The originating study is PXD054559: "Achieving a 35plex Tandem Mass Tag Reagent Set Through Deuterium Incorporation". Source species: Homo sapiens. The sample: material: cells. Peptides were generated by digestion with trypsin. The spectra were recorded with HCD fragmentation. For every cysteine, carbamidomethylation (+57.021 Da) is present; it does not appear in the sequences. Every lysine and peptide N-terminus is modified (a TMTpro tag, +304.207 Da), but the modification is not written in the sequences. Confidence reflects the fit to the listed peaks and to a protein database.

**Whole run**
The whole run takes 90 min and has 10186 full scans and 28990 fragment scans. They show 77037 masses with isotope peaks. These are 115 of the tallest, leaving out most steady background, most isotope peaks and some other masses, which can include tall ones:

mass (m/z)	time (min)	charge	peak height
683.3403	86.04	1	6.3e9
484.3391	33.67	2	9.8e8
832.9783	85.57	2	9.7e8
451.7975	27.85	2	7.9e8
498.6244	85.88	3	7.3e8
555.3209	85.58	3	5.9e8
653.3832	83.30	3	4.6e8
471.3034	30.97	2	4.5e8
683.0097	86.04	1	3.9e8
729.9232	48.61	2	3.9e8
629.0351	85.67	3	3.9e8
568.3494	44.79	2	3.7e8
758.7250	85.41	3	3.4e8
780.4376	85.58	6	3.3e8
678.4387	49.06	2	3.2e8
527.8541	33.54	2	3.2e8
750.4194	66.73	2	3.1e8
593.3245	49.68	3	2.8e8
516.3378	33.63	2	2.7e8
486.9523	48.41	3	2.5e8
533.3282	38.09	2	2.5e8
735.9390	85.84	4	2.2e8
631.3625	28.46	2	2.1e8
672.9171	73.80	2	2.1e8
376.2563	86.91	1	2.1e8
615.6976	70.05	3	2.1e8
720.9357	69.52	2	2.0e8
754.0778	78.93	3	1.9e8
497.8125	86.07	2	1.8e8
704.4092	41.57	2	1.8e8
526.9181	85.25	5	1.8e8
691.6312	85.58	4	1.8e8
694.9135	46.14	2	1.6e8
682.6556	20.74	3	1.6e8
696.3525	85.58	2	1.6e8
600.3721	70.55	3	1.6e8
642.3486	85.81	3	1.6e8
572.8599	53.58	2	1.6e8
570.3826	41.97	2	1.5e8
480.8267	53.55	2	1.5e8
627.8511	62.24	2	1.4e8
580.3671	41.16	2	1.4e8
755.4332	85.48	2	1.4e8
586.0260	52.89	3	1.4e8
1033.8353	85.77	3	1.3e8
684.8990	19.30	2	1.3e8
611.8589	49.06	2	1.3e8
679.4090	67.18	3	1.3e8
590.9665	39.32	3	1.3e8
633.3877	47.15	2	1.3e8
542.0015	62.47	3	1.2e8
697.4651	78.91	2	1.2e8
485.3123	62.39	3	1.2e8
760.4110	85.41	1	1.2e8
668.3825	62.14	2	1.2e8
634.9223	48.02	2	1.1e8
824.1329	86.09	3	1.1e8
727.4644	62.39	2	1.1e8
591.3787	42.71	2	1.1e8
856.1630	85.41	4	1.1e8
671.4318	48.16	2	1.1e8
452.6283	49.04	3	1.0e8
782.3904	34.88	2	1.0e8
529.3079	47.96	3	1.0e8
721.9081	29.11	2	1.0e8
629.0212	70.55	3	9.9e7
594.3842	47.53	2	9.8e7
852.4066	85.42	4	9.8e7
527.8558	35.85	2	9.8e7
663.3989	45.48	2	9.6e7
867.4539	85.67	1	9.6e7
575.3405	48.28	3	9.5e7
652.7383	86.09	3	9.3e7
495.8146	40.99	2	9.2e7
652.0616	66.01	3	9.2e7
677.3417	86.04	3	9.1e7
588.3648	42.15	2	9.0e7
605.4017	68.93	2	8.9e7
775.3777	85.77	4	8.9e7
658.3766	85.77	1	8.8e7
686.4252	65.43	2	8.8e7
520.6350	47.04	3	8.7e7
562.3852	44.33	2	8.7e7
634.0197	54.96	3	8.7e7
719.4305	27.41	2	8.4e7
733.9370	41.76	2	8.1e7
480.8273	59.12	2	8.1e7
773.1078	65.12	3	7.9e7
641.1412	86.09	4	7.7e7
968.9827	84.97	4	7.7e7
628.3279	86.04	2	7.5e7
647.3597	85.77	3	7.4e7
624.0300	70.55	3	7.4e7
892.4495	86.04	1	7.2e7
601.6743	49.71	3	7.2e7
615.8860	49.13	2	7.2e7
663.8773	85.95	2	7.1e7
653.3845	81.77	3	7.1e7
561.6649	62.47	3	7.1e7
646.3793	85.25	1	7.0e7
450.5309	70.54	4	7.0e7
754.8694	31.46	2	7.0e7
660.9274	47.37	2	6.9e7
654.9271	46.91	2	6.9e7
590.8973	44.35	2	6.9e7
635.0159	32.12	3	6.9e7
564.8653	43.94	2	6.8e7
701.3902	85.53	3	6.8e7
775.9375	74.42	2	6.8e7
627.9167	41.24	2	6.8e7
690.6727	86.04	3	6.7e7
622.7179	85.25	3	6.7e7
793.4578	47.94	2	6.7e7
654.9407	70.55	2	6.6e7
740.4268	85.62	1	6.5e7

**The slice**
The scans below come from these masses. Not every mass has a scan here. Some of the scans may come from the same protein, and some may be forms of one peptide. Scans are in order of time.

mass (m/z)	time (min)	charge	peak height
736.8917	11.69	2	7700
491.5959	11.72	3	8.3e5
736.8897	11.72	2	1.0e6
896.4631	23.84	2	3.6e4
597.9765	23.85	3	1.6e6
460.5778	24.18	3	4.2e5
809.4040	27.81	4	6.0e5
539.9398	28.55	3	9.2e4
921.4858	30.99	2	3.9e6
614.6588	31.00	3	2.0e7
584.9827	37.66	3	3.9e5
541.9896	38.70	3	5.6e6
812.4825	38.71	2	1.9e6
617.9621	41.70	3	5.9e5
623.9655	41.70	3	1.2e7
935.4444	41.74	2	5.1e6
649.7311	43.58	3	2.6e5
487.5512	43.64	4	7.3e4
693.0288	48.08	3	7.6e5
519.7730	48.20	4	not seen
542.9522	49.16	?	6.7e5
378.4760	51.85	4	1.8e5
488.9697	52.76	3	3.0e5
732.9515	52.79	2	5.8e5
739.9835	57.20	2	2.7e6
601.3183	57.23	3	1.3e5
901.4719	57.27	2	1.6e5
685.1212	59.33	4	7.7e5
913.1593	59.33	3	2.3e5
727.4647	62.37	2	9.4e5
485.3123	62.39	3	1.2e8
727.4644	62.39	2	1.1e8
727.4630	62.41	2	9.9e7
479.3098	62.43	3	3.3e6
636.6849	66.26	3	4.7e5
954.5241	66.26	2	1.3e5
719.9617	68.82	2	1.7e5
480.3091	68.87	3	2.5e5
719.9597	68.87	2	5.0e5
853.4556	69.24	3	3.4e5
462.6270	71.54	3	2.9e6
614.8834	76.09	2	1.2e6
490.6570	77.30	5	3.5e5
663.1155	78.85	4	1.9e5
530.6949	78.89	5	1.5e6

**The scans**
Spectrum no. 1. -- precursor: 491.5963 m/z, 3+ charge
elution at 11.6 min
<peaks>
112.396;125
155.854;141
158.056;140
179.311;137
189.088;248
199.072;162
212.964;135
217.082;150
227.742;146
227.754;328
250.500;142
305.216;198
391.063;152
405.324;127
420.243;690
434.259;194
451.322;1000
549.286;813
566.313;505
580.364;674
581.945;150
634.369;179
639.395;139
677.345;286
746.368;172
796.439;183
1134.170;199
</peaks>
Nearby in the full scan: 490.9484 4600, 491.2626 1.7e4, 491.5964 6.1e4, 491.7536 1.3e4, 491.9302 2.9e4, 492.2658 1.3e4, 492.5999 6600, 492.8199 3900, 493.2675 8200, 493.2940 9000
Peak labels: 451.322 y1 +K, 580.364 y2 +E, 796.439 y4 +SE, 420.243 b1 +D, 549.286 b2 +E, 677.345 b3 +Q, 746.368 b4-18, 189.088 SE-28 internal, 199.072 SE-18 internal, 217.082 SE internal, 305.216 whole tag
Best candidate: DEQSEEK
Match confidence: 0.98
Competing matches: none found
Protein: Myosin-9 (MYH9, P35579)

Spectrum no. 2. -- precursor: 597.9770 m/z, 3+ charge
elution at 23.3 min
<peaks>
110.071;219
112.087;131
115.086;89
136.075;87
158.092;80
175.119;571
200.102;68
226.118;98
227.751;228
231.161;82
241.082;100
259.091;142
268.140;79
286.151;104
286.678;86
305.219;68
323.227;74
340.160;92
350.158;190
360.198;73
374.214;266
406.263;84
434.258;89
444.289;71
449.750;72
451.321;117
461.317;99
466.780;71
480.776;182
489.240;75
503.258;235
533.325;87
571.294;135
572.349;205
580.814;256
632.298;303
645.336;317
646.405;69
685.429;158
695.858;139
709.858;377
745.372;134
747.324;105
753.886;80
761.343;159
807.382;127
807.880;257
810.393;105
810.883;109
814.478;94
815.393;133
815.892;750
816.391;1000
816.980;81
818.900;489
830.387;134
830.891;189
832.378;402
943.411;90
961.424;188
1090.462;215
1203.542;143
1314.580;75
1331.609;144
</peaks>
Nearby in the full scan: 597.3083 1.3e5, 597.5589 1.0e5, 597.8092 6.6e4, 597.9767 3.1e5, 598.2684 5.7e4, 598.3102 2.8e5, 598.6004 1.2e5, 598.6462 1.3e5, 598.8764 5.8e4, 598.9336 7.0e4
Peak labels: 175.119 y1 +R, 374.214 y3 +AQ, 503.258 y4 +E, 632.298 y5 +E, 761.343 y6 +E, 832.378 y7 +A, 961.424 y8 +E, 1090.462 y9 +E, 1203.542 y10 +L, 1331.609 y11 +Q, 461.317 b1 +R, 231.161 b1^2, 480.776 b5^2, 580.814 b7^2 +AE, 645.336 b8^2 +E, 709.858 b9^2 +E, 745.372 b10^2 +A, 158.092 y1-17, 286.151 y2-17, 943.411 y8-18, 1314.580 y11-17, 572.349 b2-17, 286.678 b2-17^2, 685.429 b3-17, 814.478 b4-17, 200.102 AQ internal, 241.082 EE-18 internal, 259.091 EE internal, 112.087 immonium R-17
Best candidate: RQLEEAEEEAQR
Match confidence: 0.99
Competing matches: none found
Protein: Myosin-9 (MYH9, P35579)

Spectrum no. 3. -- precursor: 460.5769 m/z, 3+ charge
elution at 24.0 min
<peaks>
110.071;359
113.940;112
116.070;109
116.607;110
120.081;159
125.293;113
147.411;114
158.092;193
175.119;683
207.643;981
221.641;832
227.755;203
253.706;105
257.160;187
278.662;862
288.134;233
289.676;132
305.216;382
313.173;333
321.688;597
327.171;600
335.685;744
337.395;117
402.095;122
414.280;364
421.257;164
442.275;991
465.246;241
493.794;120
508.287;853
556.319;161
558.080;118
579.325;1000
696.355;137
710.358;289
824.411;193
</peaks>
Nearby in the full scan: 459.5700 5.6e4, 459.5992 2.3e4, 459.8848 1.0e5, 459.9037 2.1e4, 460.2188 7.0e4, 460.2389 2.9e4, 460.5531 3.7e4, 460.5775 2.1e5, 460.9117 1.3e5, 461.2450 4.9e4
Peak labels: 175.119 y1 +R, 421.257 y3 +FV, 508.287 y4 +S, 579.325 y5 +A, 710.358 y6 +M, 824.411 y7 +N, 442.275 b1 +H, 221.641 b1^2, 556.319 b2 +N, 278.662 b2^2, 335.685 b3^2 +N, 158.092 y1-17, 257.160 y2-17, 327.171 b3-17^2, 414.280 a1, 110.071 immonium H, 120.081 immonium F, 305.216 whole tag
Best candidate: HNNMASFVR
Match confidence: 0.99
Competing matches: none found
Protein: Heat shock factor protein 1 (HSF1, Q00613) (or a close relative)

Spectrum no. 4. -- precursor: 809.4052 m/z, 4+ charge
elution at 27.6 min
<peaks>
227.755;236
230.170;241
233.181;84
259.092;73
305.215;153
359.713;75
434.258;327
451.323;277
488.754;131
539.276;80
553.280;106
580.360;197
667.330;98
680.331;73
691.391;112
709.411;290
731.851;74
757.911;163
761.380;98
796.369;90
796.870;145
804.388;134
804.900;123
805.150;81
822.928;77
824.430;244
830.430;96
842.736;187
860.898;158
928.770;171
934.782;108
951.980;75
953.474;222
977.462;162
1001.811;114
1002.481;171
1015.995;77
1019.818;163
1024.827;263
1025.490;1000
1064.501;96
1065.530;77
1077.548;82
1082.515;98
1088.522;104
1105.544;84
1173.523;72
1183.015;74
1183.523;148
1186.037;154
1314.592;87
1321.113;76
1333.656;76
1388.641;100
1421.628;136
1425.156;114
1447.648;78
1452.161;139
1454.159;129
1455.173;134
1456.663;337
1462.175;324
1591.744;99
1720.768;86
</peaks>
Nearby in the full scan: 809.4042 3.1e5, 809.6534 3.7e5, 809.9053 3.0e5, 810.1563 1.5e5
Peak labels: 451.323 y1 +K, 580.360 y2 +E, 709.411 y3 +E, 824.430 y4 +D, 953.474 y5 +E, 1082.515 y6 +E, 757.911 y7^2 +K, 1015.995 y11^2, 1065.530 y12^2 +V, 434.258 b1 +E, 359.713 b3^2 +QR, 488.754 b5^2 +EE, 1105.544 b6 +E, 553.280 b6^2, 1333.656 b8 +VE, 667.330 b8^2, 731.851 b9^2 +E, 1591.744 b10 +E, 796.369 b10^2, 1720.768 b11 +E, 860.898 b11^2, 761.380 b13^3 +KE, 804.388 b14^3 +E, 842.736 b15^3 +D, 928.770 b17^3 +EE, 691.391 y3-18, 1064.501 y6-18, 830.430 b4-17, 1088.522 b6-17, 1077.548 a6, 804.900 prec-18^4, 805.150 prec-17^4, 259.092 EE internal, 305.215 whole tag, 796.870 b10^2 iso1
Best candidate: EQREEEVEEEEKEEDEEK
Match confidence: 0.99
Competing matches: none found
Protein: HIRA-interacting protein 3 (HIRIP3, Q9BW71)

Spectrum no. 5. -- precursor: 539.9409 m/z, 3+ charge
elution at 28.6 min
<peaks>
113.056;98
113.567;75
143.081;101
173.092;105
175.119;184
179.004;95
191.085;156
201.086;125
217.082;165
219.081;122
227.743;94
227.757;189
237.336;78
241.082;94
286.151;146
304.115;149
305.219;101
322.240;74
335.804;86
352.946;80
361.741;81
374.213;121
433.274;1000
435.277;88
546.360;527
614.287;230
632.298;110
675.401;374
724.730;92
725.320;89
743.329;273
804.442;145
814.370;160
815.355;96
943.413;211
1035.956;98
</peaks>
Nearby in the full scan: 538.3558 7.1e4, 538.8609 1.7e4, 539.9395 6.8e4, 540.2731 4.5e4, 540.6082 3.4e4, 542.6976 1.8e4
Peak labels: 175.119 y1 +R, 374.213 y3 +AQ, 632.298 y5 +EE, 743.329 y6 +E[Dehydrated], 814.370 y7 +A, 943.413 y8 +E, 433.274 b1 +Q, 546.360 b2 +L, 675.401 b3 +E, 804.442 b4 +E, 286.151 y2-17, 614.287 y5-18, 725.320 y6-18, 173.092 EA-28 internal, 201.086 EA internal, 241.082 E[Dehydrated]E internal
Best candidate: QLEEAE[Dehydrated]EEAQR
Match confidence: 0.50
Competing matches: QLEEAEE[Dehydrated]EAQR [0.20]; QLEEAEEE[Dehydrated]AQR [0.20]
Positional isomers that this scan does not fully resolve.
Protein: Myosin-9 (MYH9, P35579)

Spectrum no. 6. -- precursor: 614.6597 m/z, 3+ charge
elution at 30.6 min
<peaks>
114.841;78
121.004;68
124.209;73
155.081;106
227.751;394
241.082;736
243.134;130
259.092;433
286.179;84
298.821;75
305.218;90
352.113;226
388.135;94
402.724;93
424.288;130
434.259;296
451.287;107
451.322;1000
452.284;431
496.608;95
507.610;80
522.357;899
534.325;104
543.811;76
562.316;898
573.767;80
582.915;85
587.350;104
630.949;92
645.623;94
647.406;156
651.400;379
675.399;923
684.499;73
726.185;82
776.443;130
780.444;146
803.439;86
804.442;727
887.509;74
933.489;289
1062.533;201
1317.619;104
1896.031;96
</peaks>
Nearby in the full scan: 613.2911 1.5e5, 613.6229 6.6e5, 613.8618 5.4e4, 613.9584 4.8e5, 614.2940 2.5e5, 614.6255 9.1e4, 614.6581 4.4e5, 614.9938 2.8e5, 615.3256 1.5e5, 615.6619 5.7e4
Peak labels: 451.322 y1 +K, 522.357 y2 +A, 651.400 y3 +E, 780.444 y4 +E, 434.259 b1 +E, 562.316 b2 +Q, 675.399 b3 +L, 804.442 b4 +E, 933.489 b5 +E, 1062.533 b6 +E, 534.325 a2, 647.406 a3, 241.082 EE-18 internal, 243.134 LE internal, 259.092 EE internal, 388.135 EEE internal
Best candidate: EQLEEEEEAK
Match confidence: 0.99
Competing matches: none found
Protein: Myosin-9 (MYH9, P35579)

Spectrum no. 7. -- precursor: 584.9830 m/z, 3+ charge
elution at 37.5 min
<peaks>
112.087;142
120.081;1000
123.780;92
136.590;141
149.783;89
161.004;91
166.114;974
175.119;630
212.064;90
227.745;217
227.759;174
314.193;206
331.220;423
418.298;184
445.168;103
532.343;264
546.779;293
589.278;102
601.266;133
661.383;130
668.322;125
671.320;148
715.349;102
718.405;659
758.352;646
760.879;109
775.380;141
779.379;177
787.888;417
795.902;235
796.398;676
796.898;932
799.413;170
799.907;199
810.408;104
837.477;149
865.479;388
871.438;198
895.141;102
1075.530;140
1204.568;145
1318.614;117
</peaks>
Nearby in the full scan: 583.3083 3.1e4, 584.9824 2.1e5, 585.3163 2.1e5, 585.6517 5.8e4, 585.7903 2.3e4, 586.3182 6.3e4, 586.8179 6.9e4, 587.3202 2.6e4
Peak labels: 175.119 y1 +R, 331.220 y2 +R, 166.114 y2^2, 775.380 y6, 546.779 y9^2 +GFI, 668.322 y11^2 +NE, 418.298 b1 +L, 532.343 b2 +N, 661.383 b3 +E, 718.405 b4 +G, 865.479 b5 +F, 314.193 y2-17, 671.320 y5-17, 758.352 y6-17, 871.438 y7-17, 1075.530 y9-17, 1204.568 y10-17, 1318.614 y11-17, 837.477 a5, 445.168 SQND internal, 112.087 immonium R-17, 120.081 immonium F
Best candidate: LNEGFISQNDRR
Match confidence: 0.99
Competing matches: none found
Protein: Inositol 1,4,5-trisphosphate-gated calcium channel ITPR3 (ITPR3, Q14573)

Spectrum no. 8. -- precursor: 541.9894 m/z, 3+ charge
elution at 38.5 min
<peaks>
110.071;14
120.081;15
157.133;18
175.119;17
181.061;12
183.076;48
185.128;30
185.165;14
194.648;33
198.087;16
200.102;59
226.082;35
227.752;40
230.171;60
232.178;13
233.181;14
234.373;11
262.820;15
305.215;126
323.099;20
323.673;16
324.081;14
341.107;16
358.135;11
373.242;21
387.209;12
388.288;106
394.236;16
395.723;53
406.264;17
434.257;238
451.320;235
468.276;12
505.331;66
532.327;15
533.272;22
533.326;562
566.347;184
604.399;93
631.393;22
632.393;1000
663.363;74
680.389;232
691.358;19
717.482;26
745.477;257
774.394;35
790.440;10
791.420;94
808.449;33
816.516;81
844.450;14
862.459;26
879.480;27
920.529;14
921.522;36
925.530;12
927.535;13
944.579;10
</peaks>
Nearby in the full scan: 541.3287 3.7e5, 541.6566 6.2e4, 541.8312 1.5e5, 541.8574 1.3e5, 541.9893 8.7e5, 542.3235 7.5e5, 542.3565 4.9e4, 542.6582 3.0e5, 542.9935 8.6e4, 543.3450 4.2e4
Peak labels: 451.320 y1 +K, 566.347 y2 +D, 680.389 y3 +N, 808.449 y4 +Q, 879.480 y5 +A, 434.257 b1 +E, 533.326 b2 +V, 632.393 b3 +V, 745.477 b4 +I, 816.516 b5 +A, 944.579 b6 +Q, 663.363 y3-17, 790.440 y4-18, 791.420 y4-17, 395.723 y4-18^2, 862.459 y5-17, 406.264 a1, 505.331 a2, 604.399 a3, 717.482 a4, 157.133 IA-28 internal, 185.128 IA internal, 200.102 AQ internal, 358.135 QND internal, 305.215 whole tag
Best candidate: EVVIAQNDK
Match confidence: 0.99
Competing matches: none found
Protein: Protein transport protein Sec31A (SEC31A, O94979)

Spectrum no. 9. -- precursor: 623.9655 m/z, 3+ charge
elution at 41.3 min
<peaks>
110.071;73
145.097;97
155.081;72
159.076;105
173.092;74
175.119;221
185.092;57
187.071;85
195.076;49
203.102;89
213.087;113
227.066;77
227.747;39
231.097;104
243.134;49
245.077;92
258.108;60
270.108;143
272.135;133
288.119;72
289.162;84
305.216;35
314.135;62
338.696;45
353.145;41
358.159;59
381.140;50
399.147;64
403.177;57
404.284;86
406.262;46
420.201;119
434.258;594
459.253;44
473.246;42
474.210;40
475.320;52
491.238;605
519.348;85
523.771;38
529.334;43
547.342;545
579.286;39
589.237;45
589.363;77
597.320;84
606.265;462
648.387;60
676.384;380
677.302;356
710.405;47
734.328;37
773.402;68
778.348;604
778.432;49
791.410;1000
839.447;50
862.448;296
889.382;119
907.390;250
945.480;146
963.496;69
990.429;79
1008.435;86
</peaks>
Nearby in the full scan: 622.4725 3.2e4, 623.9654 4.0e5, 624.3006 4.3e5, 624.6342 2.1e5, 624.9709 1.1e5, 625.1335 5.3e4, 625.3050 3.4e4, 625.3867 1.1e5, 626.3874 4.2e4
Peak labels: 175.119 y1 +R, 289.162 y2 +N, 420.201 y3 +M, 491.238 y4 +A, 606.265 y5 +D, 677.302 y6 +A, 778.348 y7 +T, 907.390 y8 +E, 1008.435 y9 +T, 434.258 b1 +E, 547.342 b2 +L, 676.384 b3 +E, 791.410 b4 +D, 862.448 b5 +A, 963.496 b6 +T, 272.135 y2-17, 403.177 y3-17, 474.210 y4-17, 589.237 y5-17, 889.382 y8-18, 990.429 y9-18, 529.334 b2-18, 773.402 b4-18, 945.480 b6-18, 406.262 a1, 519.348 a2, 648.387 a3, 145.097 AT-28 internal, 155.081 AT-18 internal, 159.076 DA-28 internal, 173.092 AT internal, 187.071 DA internal, 203.102 TE-28 internal, 213.087 TE-18 internal, 227.066 ED-18 internal, 231.097 TE internal, 243.134 LE internal, 245.077 ED internal, 258.108 ADA internal, 270.108 DAT-18 internal, 288.119 DAT internal, 358.159 LED internal, 305.216 whole tag
Best candidate: ELEDATETADAMNR
Match confidence: 0.99
Competing matches: none found
Protein: Myosin-9 (MYH9, P35579)

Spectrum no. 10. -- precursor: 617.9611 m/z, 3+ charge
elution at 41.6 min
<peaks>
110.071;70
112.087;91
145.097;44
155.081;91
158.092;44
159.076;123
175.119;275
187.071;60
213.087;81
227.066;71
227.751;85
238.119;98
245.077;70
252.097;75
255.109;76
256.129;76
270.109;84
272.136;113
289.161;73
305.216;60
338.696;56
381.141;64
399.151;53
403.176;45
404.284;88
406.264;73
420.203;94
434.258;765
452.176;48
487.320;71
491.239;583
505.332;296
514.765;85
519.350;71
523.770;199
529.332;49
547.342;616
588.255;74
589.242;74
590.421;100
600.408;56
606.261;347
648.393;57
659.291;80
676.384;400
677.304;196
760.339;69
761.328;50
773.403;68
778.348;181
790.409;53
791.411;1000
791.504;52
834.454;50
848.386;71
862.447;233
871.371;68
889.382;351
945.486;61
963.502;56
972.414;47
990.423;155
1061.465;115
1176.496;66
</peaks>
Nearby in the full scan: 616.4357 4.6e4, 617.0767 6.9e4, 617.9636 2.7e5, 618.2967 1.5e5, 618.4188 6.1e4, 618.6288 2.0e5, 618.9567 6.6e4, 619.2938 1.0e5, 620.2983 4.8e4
Compared with scan 9, the neutral mass is about 18.01 Da lighter. Shared peaks include scan 9's b6, y1, y2, y3, y4, y5, y6 and y7. Shifted by that mass: scan 9's y8 to 889.382, y9 to 990.423.
Peak labels: 175.119 y1 +R, 289.161 y2 +N, 420.203 y3 +M, 491.239 y4 +A, 606.261 y5 +D, 677.304 y6 +A, 778.348 y7 +T, 889.382 y8 +E[Dehydrated], 990.423 y9 +T, 1061.465 y10 +A, 1176.496 y11 +D, 434.258 b1 +E, 547.342 b2 +L, 676.384 b3 +E, 791.411 b4 +D, 862.447 b5 +A, 963.502 b6 +T, 158.092 y1-17, 272.136 y2-17, 403.176 y3-17, 588.255 y5-18, 589.242 y5-17, 659.291 y6-18, 760.339 y7-18, 761.328 y7-17, 871.371 y8-18, 972.414 y9-18, 529.332 b2-18, 773.403 b4-18, 945.486 b6-18, 406.264 a1, 519.350 a2, 648.393 a3, 834.454 a5, 159.076 DA-28 internal, 187.071 DA internal, 213.087 TE[Dehydrated] internal, 227.066 ED-18 internal, 245.077 ED internal, 399.151 DATE[Dehydrated] internal, 112.087 immonium R-17, 305.216 whole tag
Best candidate: ELEDATE[Dehydrated]TADAMNR
Match confidence: 0.85
Competing matches: none found
Protein: Myosin-9 (MYH9, P35579)

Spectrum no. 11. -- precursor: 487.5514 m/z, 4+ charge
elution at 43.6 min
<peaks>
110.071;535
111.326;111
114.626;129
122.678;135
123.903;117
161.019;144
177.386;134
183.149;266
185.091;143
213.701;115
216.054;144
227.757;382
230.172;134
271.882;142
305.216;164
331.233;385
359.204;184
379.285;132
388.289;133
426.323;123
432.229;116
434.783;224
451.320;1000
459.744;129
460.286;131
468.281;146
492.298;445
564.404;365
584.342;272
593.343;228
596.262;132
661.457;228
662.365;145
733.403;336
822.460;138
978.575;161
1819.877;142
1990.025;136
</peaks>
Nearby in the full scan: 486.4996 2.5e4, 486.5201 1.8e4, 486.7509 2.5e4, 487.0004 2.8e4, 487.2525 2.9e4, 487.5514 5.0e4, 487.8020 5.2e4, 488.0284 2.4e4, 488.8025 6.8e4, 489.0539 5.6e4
Peak labels: 451.320 y1 +K, 564.404 y2 +L, 661.457 y3 +P, 331.233 y3^2, 434.783 b2^2 +KM, 492.298 b3^2 +D, 593.343 b5^2 +TT, 584.342 b5-18^2, 305.216 whole tag
Best candidate: KMDTTTPLK
Match confidence: 0.90
Competing matches: none found
Protein: Negative elongation factor A (NELFA, Q9H3P2)

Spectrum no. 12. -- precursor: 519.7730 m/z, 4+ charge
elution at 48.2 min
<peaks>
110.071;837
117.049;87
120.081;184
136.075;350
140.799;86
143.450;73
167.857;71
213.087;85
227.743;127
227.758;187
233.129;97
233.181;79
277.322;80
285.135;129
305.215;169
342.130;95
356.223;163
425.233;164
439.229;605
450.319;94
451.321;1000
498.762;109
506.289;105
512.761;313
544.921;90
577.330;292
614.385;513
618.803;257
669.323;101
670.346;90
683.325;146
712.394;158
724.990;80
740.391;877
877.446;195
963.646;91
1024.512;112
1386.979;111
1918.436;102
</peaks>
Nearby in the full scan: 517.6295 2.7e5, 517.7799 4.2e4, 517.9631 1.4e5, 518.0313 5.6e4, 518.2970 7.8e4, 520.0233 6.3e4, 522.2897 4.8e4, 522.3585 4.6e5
Peak labels: 451.321 y1 +K, 614.385 y2 +Y, 356.223 y3^2 +P, 506.289 b2 +SN, 577.330 b3 +A, 740.391 b4 +Y, 877.446 b5 +H, 439.229 b5^2, 1024.512 b6 +F, 512.761 b6^2, 618.803 b8^2 +PD, 683.325 b9^2 +E, 712.394 a4, 213.087 PD internal, 285.135 HF internal, 342.130 PDE internal, 110.071 immonium H, 120.081 immonium F, 136.075 immonium Y, 305.215 whole tag
Best candidate: SNAYHFPDEPYK
Match confidence: 0.99
Competing matches: none found
Protein: Ufm1-specific protease 2 (UFSP2, Q9NUQ7)

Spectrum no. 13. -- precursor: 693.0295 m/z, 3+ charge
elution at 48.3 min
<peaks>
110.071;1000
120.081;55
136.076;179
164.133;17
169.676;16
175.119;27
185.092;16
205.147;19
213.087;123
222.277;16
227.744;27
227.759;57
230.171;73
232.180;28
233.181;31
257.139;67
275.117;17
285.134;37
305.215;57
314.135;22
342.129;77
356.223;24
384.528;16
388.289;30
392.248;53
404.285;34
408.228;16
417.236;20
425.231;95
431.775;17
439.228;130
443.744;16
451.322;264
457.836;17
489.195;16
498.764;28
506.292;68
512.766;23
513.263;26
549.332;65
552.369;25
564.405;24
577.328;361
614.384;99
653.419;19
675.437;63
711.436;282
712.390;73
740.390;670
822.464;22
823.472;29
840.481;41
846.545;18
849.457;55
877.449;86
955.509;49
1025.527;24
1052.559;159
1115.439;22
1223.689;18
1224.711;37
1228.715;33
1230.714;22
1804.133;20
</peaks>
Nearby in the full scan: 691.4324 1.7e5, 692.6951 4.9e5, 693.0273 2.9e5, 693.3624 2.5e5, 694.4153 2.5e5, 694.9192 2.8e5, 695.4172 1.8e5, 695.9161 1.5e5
Peak labels: 451.322 y1 +K, 614.384 y2 +Y, 711.436 y3 +P, 356.223 y3^2, 840.481 y4 +E, 955.509 y5 +D, 1052.559 y6 +P, 392.248 b1 +S, 506.292 b2 +N, 577.328 b3 +A, 740.390 b4 +Y, 877.449 b5 +H, 439.228 b5^2, 512.766 b6^2 +F, 822.464 y4-18, 549.332 a3, 849.457 a5, 185.092 PD-28 internal, 213.087 PD internal, 257.139 HF-28 internal, 285.134 HF internal, 342.129 PDE internal, 489.195 FPDE internal, 110.071 immonium H, 120.081 immonium F, 136.076 immonium Y, 305.215 whole tag, 513.263 b6^2 iso1, 823.472 y4-18 iso1
Best candidate: SNAYHFPDEPYK via the M+1 peak
Match confidence: 0.99
Competing matches: none found
Protein: Ufm1-specific protease 2 (UFSP2, Q9NUQ7)

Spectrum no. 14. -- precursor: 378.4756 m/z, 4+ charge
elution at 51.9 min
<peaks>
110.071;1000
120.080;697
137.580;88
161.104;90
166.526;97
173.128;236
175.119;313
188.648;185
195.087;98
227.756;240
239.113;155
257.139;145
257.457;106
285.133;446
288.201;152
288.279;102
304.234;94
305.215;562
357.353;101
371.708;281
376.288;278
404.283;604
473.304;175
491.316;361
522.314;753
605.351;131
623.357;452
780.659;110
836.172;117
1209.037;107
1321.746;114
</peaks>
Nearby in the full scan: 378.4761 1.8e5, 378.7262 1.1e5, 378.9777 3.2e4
Peak labels: 175.119 y1 +R, 288.201 y2 +L, 522.314 y4 +PH, 623.357 y5 +T, 404.283 b1 +V, 491.316 b2 +S, 605.351 y5-18, 371.708 y6-18^2, 473.304 b2-18, 376.288 a1, 239.113 HT internal, 257.139 FH-28 internal, 285.133 FH internal, 110.071 immonium H, 120.080 immonium F, 305.215 whole tag
Best candidate: VSLFHTPHLR
Match confidence: 0.99
Competing matches: none found
Protein: CDP-diacylglycerol--glycerol-3-phosphate 3-phosphatidyltransferase, mitochondrial (PGS1, Q32NB8)

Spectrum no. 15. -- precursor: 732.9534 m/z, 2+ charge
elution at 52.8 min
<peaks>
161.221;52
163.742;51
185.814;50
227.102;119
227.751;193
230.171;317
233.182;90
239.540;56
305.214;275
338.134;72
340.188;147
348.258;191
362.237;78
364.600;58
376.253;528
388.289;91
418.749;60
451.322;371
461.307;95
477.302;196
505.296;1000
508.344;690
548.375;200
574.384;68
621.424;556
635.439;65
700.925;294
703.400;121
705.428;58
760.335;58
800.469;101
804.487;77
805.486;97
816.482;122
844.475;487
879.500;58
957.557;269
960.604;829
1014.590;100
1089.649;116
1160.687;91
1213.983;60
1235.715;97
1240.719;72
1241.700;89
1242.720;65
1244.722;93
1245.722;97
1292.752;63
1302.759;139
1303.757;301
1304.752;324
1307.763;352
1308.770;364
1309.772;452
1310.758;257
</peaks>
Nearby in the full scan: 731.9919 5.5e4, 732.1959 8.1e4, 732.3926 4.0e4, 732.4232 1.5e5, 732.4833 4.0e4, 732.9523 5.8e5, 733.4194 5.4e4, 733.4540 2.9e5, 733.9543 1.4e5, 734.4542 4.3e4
Peak labels: 451.322 y1 +K, 508.344 y2 +G, 621.424 y3 +L, 960.604 y6 +PEI, 1089.649 y7 +E, 376.253 b1 +A, 505.296 b2 +E, 844.475 b5 +PEI, 957.557 b6 +L, 1014.590 b7 +G, 348.258 a1, 477.302 a2, 816.482 a5, 227.102 EP internal, 340.188 PEI internal, 305.214 whole tag
Best candidate: AEPEILGK
Match confidence: 0.95
Competing matches: none found
Protein: G protein-regulated inducer of neurite outgrowth 1 (GPRIN1, Q7Z2K8)

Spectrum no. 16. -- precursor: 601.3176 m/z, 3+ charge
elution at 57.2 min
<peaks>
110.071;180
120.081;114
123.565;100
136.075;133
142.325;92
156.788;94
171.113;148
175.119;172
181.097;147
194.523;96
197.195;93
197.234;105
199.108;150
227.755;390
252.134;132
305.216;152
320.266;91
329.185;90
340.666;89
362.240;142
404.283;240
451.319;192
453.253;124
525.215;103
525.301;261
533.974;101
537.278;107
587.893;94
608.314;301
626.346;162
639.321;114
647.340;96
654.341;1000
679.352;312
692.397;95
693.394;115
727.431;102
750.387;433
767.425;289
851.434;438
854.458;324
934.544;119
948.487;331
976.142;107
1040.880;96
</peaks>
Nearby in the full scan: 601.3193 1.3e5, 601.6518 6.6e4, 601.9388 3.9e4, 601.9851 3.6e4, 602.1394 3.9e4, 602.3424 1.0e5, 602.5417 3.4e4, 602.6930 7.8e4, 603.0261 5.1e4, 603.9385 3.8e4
Peak labels: 175.119 y1 +R, 537.278 y4 +NFT, 608.314 y5 +A, 679.352 y6 +A, 750.387 y7 +A, 851.434 y8 +T, 948.487 y9 +P, 639.321 y12^2 +ELS, 362.240 b1 +G, 525.301 b2 +Y, 654.341 b3 +E, 767.425 b4 +L, 854.458 b5 +S, 626.346 a3, 171.113 PT-28 internal, 181.097 PT-18 internal, 199.108 PT internal, 120.081 immonium F, 136.075 immonium Y, 305.216 whole tag
Best candidate: GYELSPTAAANFTR
Match confidence: 0.99
Competing matches: none found
Protein: Proteasome subunit beta type-2 (PSMB2, P49721)

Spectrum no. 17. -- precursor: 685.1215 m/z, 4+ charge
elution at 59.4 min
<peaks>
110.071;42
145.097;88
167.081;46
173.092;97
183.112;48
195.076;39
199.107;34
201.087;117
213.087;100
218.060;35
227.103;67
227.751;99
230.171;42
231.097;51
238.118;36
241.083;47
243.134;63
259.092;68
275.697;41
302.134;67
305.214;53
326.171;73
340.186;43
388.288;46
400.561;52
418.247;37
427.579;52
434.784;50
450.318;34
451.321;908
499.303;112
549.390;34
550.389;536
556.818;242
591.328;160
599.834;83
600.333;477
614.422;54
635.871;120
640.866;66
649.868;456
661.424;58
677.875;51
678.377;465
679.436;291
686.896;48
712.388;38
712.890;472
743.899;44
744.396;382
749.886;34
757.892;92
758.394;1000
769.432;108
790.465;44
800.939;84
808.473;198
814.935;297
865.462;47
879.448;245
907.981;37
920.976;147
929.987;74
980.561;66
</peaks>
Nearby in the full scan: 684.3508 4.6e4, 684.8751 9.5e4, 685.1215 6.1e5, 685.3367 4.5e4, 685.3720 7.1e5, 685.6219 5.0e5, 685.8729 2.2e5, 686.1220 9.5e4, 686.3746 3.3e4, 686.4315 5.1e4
Peak labels: 451.321 y1 +K, 550.389 y2 +V, 275.697 y2^2, 679.436 y3 +E, 808.473 y4 +E, 980.561 y6 +TA, 434.784 b2^2 +KM, 499.303 b3^2 +E, 556.818 b4^2 +D, 600.333 b5^2 +S, 649.868 b6^2 +V, 678.377 b7^2 +G, 758.394 b8^2 +C, 814.935 b9^2 +L, 879.448 b10^2 +E, 929.987 b11^2 +T, 661.424 y3-18, 790.465 y4-18, 591.328 b5-18^2, 640.866 b6-18^2, 749.886 b8-17^2, 920.976 b11-18^2, 145.097 TA-28 internal, 173.092 TA internal, 201.087 AE internal, 213.087 ET-18 internal, 218.060 GC internal, 231.097 ET internal, 241.083 EE-18 internal, 243.134 LE internal, 259.092 EE internal, 302.134 DSV internal, 305.214 whole tag
Best candidate: KMEDSVGCLETAEEVK
Match confidence: 0.99
Competing matches: none found
Protein: Myosin-9 (MYH9, P35579)

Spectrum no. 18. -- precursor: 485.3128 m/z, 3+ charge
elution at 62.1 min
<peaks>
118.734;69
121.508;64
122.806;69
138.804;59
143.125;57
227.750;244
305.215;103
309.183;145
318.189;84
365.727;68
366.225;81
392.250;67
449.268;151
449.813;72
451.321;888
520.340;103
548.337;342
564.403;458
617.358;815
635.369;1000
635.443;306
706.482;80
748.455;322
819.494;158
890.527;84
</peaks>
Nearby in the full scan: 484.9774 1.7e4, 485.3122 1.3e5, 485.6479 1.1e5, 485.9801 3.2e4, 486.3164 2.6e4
Peak labels: 451.321 y1 +K, 564.403 y2 +L, 635.443 y3 +A, 706.482 y4 +A, 392.250 b1 +S, 449.268 b2 +G, 548.337 b3 +V, 635.369 b4 +S, 748.455 b5 +L, 819.494 b6 +A, 890.527 b7 +A, 617.358 b4-18, 520.340 a3, 305.215 whole tag
Best candidate: SGVSLAALK
Match confidence: 0.99
Competing matches: none found
Protein: Histone H1.4 (H1-4, P10412) (or a close relative)

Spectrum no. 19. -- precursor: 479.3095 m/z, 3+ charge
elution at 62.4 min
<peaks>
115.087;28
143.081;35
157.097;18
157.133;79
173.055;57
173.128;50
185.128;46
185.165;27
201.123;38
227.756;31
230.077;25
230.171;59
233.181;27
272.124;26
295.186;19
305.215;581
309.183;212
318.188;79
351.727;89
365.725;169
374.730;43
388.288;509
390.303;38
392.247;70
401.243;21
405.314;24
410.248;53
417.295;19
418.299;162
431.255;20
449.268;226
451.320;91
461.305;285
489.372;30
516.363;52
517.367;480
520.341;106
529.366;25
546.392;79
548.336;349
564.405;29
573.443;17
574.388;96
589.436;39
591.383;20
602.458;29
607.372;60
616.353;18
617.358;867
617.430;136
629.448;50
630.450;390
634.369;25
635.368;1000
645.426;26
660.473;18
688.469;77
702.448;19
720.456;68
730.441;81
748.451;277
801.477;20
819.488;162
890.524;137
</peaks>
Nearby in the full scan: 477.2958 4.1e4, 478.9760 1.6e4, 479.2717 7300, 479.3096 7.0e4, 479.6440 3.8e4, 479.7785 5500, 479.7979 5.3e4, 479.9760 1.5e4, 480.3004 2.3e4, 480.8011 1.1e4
Peak labels: nothing assigned
Best candidate: none found

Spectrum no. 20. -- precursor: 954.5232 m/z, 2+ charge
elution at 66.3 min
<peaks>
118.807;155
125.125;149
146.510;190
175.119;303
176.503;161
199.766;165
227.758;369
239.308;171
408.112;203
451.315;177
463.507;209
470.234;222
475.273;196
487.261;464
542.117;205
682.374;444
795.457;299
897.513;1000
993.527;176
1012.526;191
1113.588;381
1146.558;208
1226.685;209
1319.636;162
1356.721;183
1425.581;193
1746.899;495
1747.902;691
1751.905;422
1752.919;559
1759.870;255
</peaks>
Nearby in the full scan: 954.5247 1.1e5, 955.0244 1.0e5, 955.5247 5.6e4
Peak labels: 175.119 y1 +R, 487.261 y4 +PSQ, 897.513 y8, 1113.588 y10 +SE, 682.374 b3 +TFE, 795.457 b4 +I, 470.234 y4-17, 993.527 b6-18
Best candidate: TFEISEPVITPSQR
Match confidence: 0.90
Competing matches: none found
Protein: Non-structural maintenance of chromosomes element 4 homolog A (NSMCE4A, Q9NXX6)

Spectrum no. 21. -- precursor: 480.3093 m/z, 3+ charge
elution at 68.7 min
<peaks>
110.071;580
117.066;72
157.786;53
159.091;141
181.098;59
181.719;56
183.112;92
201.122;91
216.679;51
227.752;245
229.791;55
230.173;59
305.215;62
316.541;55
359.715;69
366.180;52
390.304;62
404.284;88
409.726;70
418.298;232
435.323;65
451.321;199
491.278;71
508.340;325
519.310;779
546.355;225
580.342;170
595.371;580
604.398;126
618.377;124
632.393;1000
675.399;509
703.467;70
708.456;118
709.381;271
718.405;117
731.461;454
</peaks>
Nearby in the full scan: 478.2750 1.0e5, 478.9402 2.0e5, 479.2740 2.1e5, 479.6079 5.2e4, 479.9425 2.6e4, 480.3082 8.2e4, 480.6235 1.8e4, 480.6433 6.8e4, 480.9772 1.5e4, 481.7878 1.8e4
Peak labels: 451.321 y1 +K, 508.340 y2 +G, 595.371 y3 +S, 708.456 y4 +L, 404.284 b1 +V, 519.310 b2 +D, 632.393 b3 +L, 731.461 b4 +V, 604.398 a3, 703.467 a4, 183.112 LS-18 internal, 201.122 LS internal, 305.215 whole tag
Best candidate: VDLVLSGK
Match confidence: 0.99
Competing matches: none found
Protein: G protein-regulated inducer of neurite outgrowth 1 (GPRIN1, Q7Z2K8)

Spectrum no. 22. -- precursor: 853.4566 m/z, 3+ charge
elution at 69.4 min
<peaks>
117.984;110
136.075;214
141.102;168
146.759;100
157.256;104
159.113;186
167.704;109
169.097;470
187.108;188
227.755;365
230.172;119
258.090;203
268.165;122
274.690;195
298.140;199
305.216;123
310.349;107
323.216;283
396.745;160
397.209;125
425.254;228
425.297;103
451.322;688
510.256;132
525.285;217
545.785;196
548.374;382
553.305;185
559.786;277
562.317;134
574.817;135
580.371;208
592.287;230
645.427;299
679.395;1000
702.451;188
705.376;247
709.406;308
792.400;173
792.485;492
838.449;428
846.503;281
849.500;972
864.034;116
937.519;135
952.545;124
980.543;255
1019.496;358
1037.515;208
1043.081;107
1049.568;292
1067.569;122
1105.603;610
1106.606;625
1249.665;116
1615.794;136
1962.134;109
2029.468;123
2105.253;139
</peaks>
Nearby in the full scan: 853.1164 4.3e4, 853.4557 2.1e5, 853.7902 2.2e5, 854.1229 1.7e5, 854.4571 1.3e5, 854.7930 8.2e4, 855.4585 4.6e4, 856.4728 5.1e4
Peak labels: 451.322 y1 +K, 580.371 y2 +E, 709.406 y3 +E, 838.449 y4 +E, 937.519 y5 +V, 1105.603 y7 +PA, 553.305 y7^2, 679.395 b4, 792.485 b5 +L, 849.500 b6 +G, 980.543 b7 +M, 1067.569 b8 +S, 562.317 b3-18, 1049.568 b8-18, 952.545 a7, 268.165 PAV internal, 397.209 PAVE internal, 305.216 whole tag, 1106.606 y7 iso1
Best candidate: TSSVLGMSVESAPAVEEEK
Match confidence: 0.99
Competing matches: none found
Protein: TP53-binding protein 1 (TP53BP1, Q12888)

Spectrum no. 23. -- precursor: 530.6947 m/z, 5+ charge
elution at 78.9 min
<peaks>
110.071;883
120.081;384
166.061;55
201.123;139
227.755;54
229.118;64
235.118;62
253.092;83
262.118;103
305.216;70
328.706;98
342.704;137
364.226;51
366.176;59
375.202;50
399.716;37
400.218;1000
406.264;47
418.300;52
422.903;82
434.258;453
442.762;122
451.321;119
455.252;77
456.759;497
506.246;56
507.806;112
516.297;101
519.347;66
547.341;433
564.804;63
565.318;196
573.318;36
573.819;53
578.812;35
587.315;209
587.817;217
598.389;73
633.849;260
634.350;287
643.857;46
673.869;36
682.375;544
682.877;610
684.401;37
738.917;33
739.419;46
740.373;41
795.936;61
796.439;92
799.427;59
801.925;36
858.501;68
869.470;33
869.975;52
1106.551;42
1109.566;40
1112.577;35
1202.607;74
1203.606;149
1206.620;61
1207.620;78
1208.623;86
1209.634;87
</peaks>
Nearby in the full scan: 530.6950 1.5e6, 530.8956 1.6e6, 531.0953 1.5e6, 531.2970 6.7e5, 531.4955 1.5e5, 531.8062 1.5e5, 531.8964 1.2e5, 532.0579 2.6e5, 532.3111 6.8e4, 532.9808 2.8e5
Peak labels: 451.321 y1 +K, 598.389 y2 +F, 858.501 y4 +PY, 507.806 y5^2 +R, 565.318 y6^2 +D, 633.849 y7^2 +H, 422.903 y7^3, 682.375 y8^2 +P, 455.252 y8^3, 738.917 y9^2 +L, 795.936 y10^2 +N, 869.470 y11^2 +F, 434.258 b1 +E, 547.341 b2 +L, 684.401 b3 +H, 342.704 b3^2, 799.427 b4 +D, 400.218 b4^2, 456.759 b5^2 +L, 587.315 b7^2 +FN, 643.857 b8^2 +L, 673.869 y8-17^2, 406.264 a1, 519.347 a2, 201.123 DL-28 internal, 229.118 DL internal, 235.118 PH internal, 253.092 HD internal, 262.118 FN internal, 366.176 LHD internal, 375.202 LFN internal, 506.246 PHDR internal, 110.071 immonium H, 120.081 immonium F, 305.216 whole tag, 587.817 b7^2 iso1, 634.350 y7^2 iso1, 682.877 y8^2 iso1, 739.419 y9^2 iso1, 796.439 y10^2 iso1, 869.975 y11^2 iso1
Best candidate: ELHDLFNLPHDRPYFK
Match confidence: 0.99
Competing matches: none found
Protein: Ufm1-specific protease 2 (UFSP2, Q9NUQ7)

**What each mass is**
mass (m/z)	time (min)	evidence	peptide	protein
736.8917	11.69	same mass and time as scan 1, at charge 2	DEQSEEK	MYH9
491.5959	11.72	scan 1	DEQSEEK	MYH9
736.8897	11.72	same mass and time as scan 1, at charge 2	DEQSEEK	MYH9
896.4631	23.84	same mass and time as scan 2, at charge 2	RQLEEAEEEAQR	MYH9
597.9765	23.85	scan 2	RQLEEAEEEAQR	MYH9
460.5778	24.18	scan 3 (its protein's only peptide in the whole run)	HNNMASFVR	HSF1 (or a close relative) (rests on one peptide)
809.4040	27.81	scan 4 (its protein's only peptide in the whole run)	EQREEEVEEEEKEEDEEK	HIRIP3 (rests on one peptide)
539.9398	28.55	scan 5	QLEEAE[Dehydrated]EEAQR (site uncertain)	MYH9
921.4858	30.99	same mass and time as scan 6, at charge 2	EQLEEEEEAK	MYH9
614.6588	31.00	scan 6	EQLEEEEEAK	MYH9
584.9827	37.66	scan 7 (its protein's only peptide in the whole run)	LNEGFISQNDRR	ITPR3 (rests on one peptide)
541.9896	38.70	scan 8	EVVIAQNDK	SEC31A
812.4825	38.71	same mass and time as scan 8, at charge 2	EVVIAQNDK	SEC31A
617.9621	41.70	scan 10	ELEDATE[Dehydrated]TADAMNR	MYH9
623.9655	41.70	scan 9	ELEDATETADAMNR	MYH9
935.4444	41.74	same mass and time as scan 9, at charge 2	ELEDATETADAMNR	MYH9
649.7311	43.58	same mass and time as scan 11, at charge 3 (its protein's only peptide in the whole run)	KMDTTTPLK	NELFA (rests on one peptide)
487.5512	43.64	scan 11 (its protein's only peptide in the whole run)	KMDTTTPLK	NELFA (rests on one peptide)
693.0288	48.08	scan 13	SNAYHFPDEPYK via the M+1 peak	UFSP2
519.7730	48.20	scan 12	SNAYHFPDEPYK	UFSP2
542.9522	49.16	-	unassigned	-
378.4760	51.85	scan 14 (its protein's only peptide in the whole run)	VSLFHTPHLR	PGS1 (rests on one peptide)
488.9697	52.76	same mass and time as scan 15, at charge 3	AEPEILGK	GPRIN1
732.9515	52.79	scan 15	AEPEILGK	GPRIN1
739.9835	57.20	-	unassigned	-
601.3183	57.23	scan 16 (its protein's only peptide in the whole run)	GYELSPTAAANFTR	PSMB2 (rests on one peptide)
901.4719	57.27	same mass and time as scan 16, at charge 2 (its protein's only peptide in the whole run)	GYELSPTAAANFTR	PSMB2 (rests on one peptide)
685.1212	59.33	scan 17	KMEDSVGCLETAEEVK	MYH9
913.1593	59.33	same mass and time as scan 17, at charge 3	KMEDSVGCLETAEEVK	MYH9
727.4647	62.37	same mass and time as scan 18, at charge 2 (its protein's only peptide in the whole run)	SGVSLAALK	H1-4 (or a close relative) (rests on one peptide)
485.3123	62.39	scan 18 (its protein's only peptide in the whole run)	SGVSLAALK	H1-4 (or a close relative) (rests on one peptide)
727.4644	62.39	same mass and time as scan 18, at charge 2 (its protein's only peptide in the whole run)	SGVSLAALK	H1-4 (or a close relative) (rests on one peptide)
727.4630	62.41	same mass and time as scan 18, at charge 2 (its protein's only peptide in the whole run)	SGVSLAALK	H1-4 (or a close relative) (rests on one peptide)
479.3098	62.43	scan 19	unassigned	-
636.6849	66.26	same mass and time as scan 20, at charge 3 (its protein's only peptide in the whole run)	TFEISEPVITPSQR	NSMCE4A (rests on one peptide)
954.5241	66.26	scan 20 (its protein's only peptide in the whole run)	TFEISEPVITPSQR	NSMCE4A (rests on one peptide)
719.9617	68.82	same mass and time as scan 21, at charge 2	VDLVLSGK	GPRIN1
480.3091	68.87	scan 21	VDLVLSGK	GPRIN1
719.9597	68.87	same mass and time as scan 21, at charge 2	VDLVLSGK	GPRIN1
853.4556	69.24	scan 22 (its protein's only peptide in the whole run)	TSSVLGMSVESAPAVEEEK	TP53BP1 (rests on one peptide)
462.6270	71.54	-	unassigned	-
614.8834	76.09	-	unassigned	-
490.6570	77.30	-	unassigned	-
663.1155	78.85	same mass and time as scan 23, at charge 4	ELHDLFNLPHDRPYFK	UFSP2
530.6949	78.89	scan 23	ELHDLFNLPHDRPYFK	UFSP2

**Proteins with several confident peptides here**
- Scans 1, 2, 5, 6, 9, 10 and 17: 6 peptides of Myosin-9 (MYH9, P35579). These scans cover residues 1343-1352, 1372-1387, 1577-1583, 1877-1888 and 1899-1912 of its 1960 residues.
- Scans 12, 13 and 23: 2 peptides of Ufm1-specific protease 2 (UFSP2, Q9NUQ7). These scans cover residues 229-244 and 246-257 of its 469 residues.
- Scans 15 and 21: 2 peptides of G protein-regulated inducer of neurite outgrowth 1 (GPRIN1, Q7Z2K8). These scans cover residues 185-192 and 281-288 of its 1008 residues.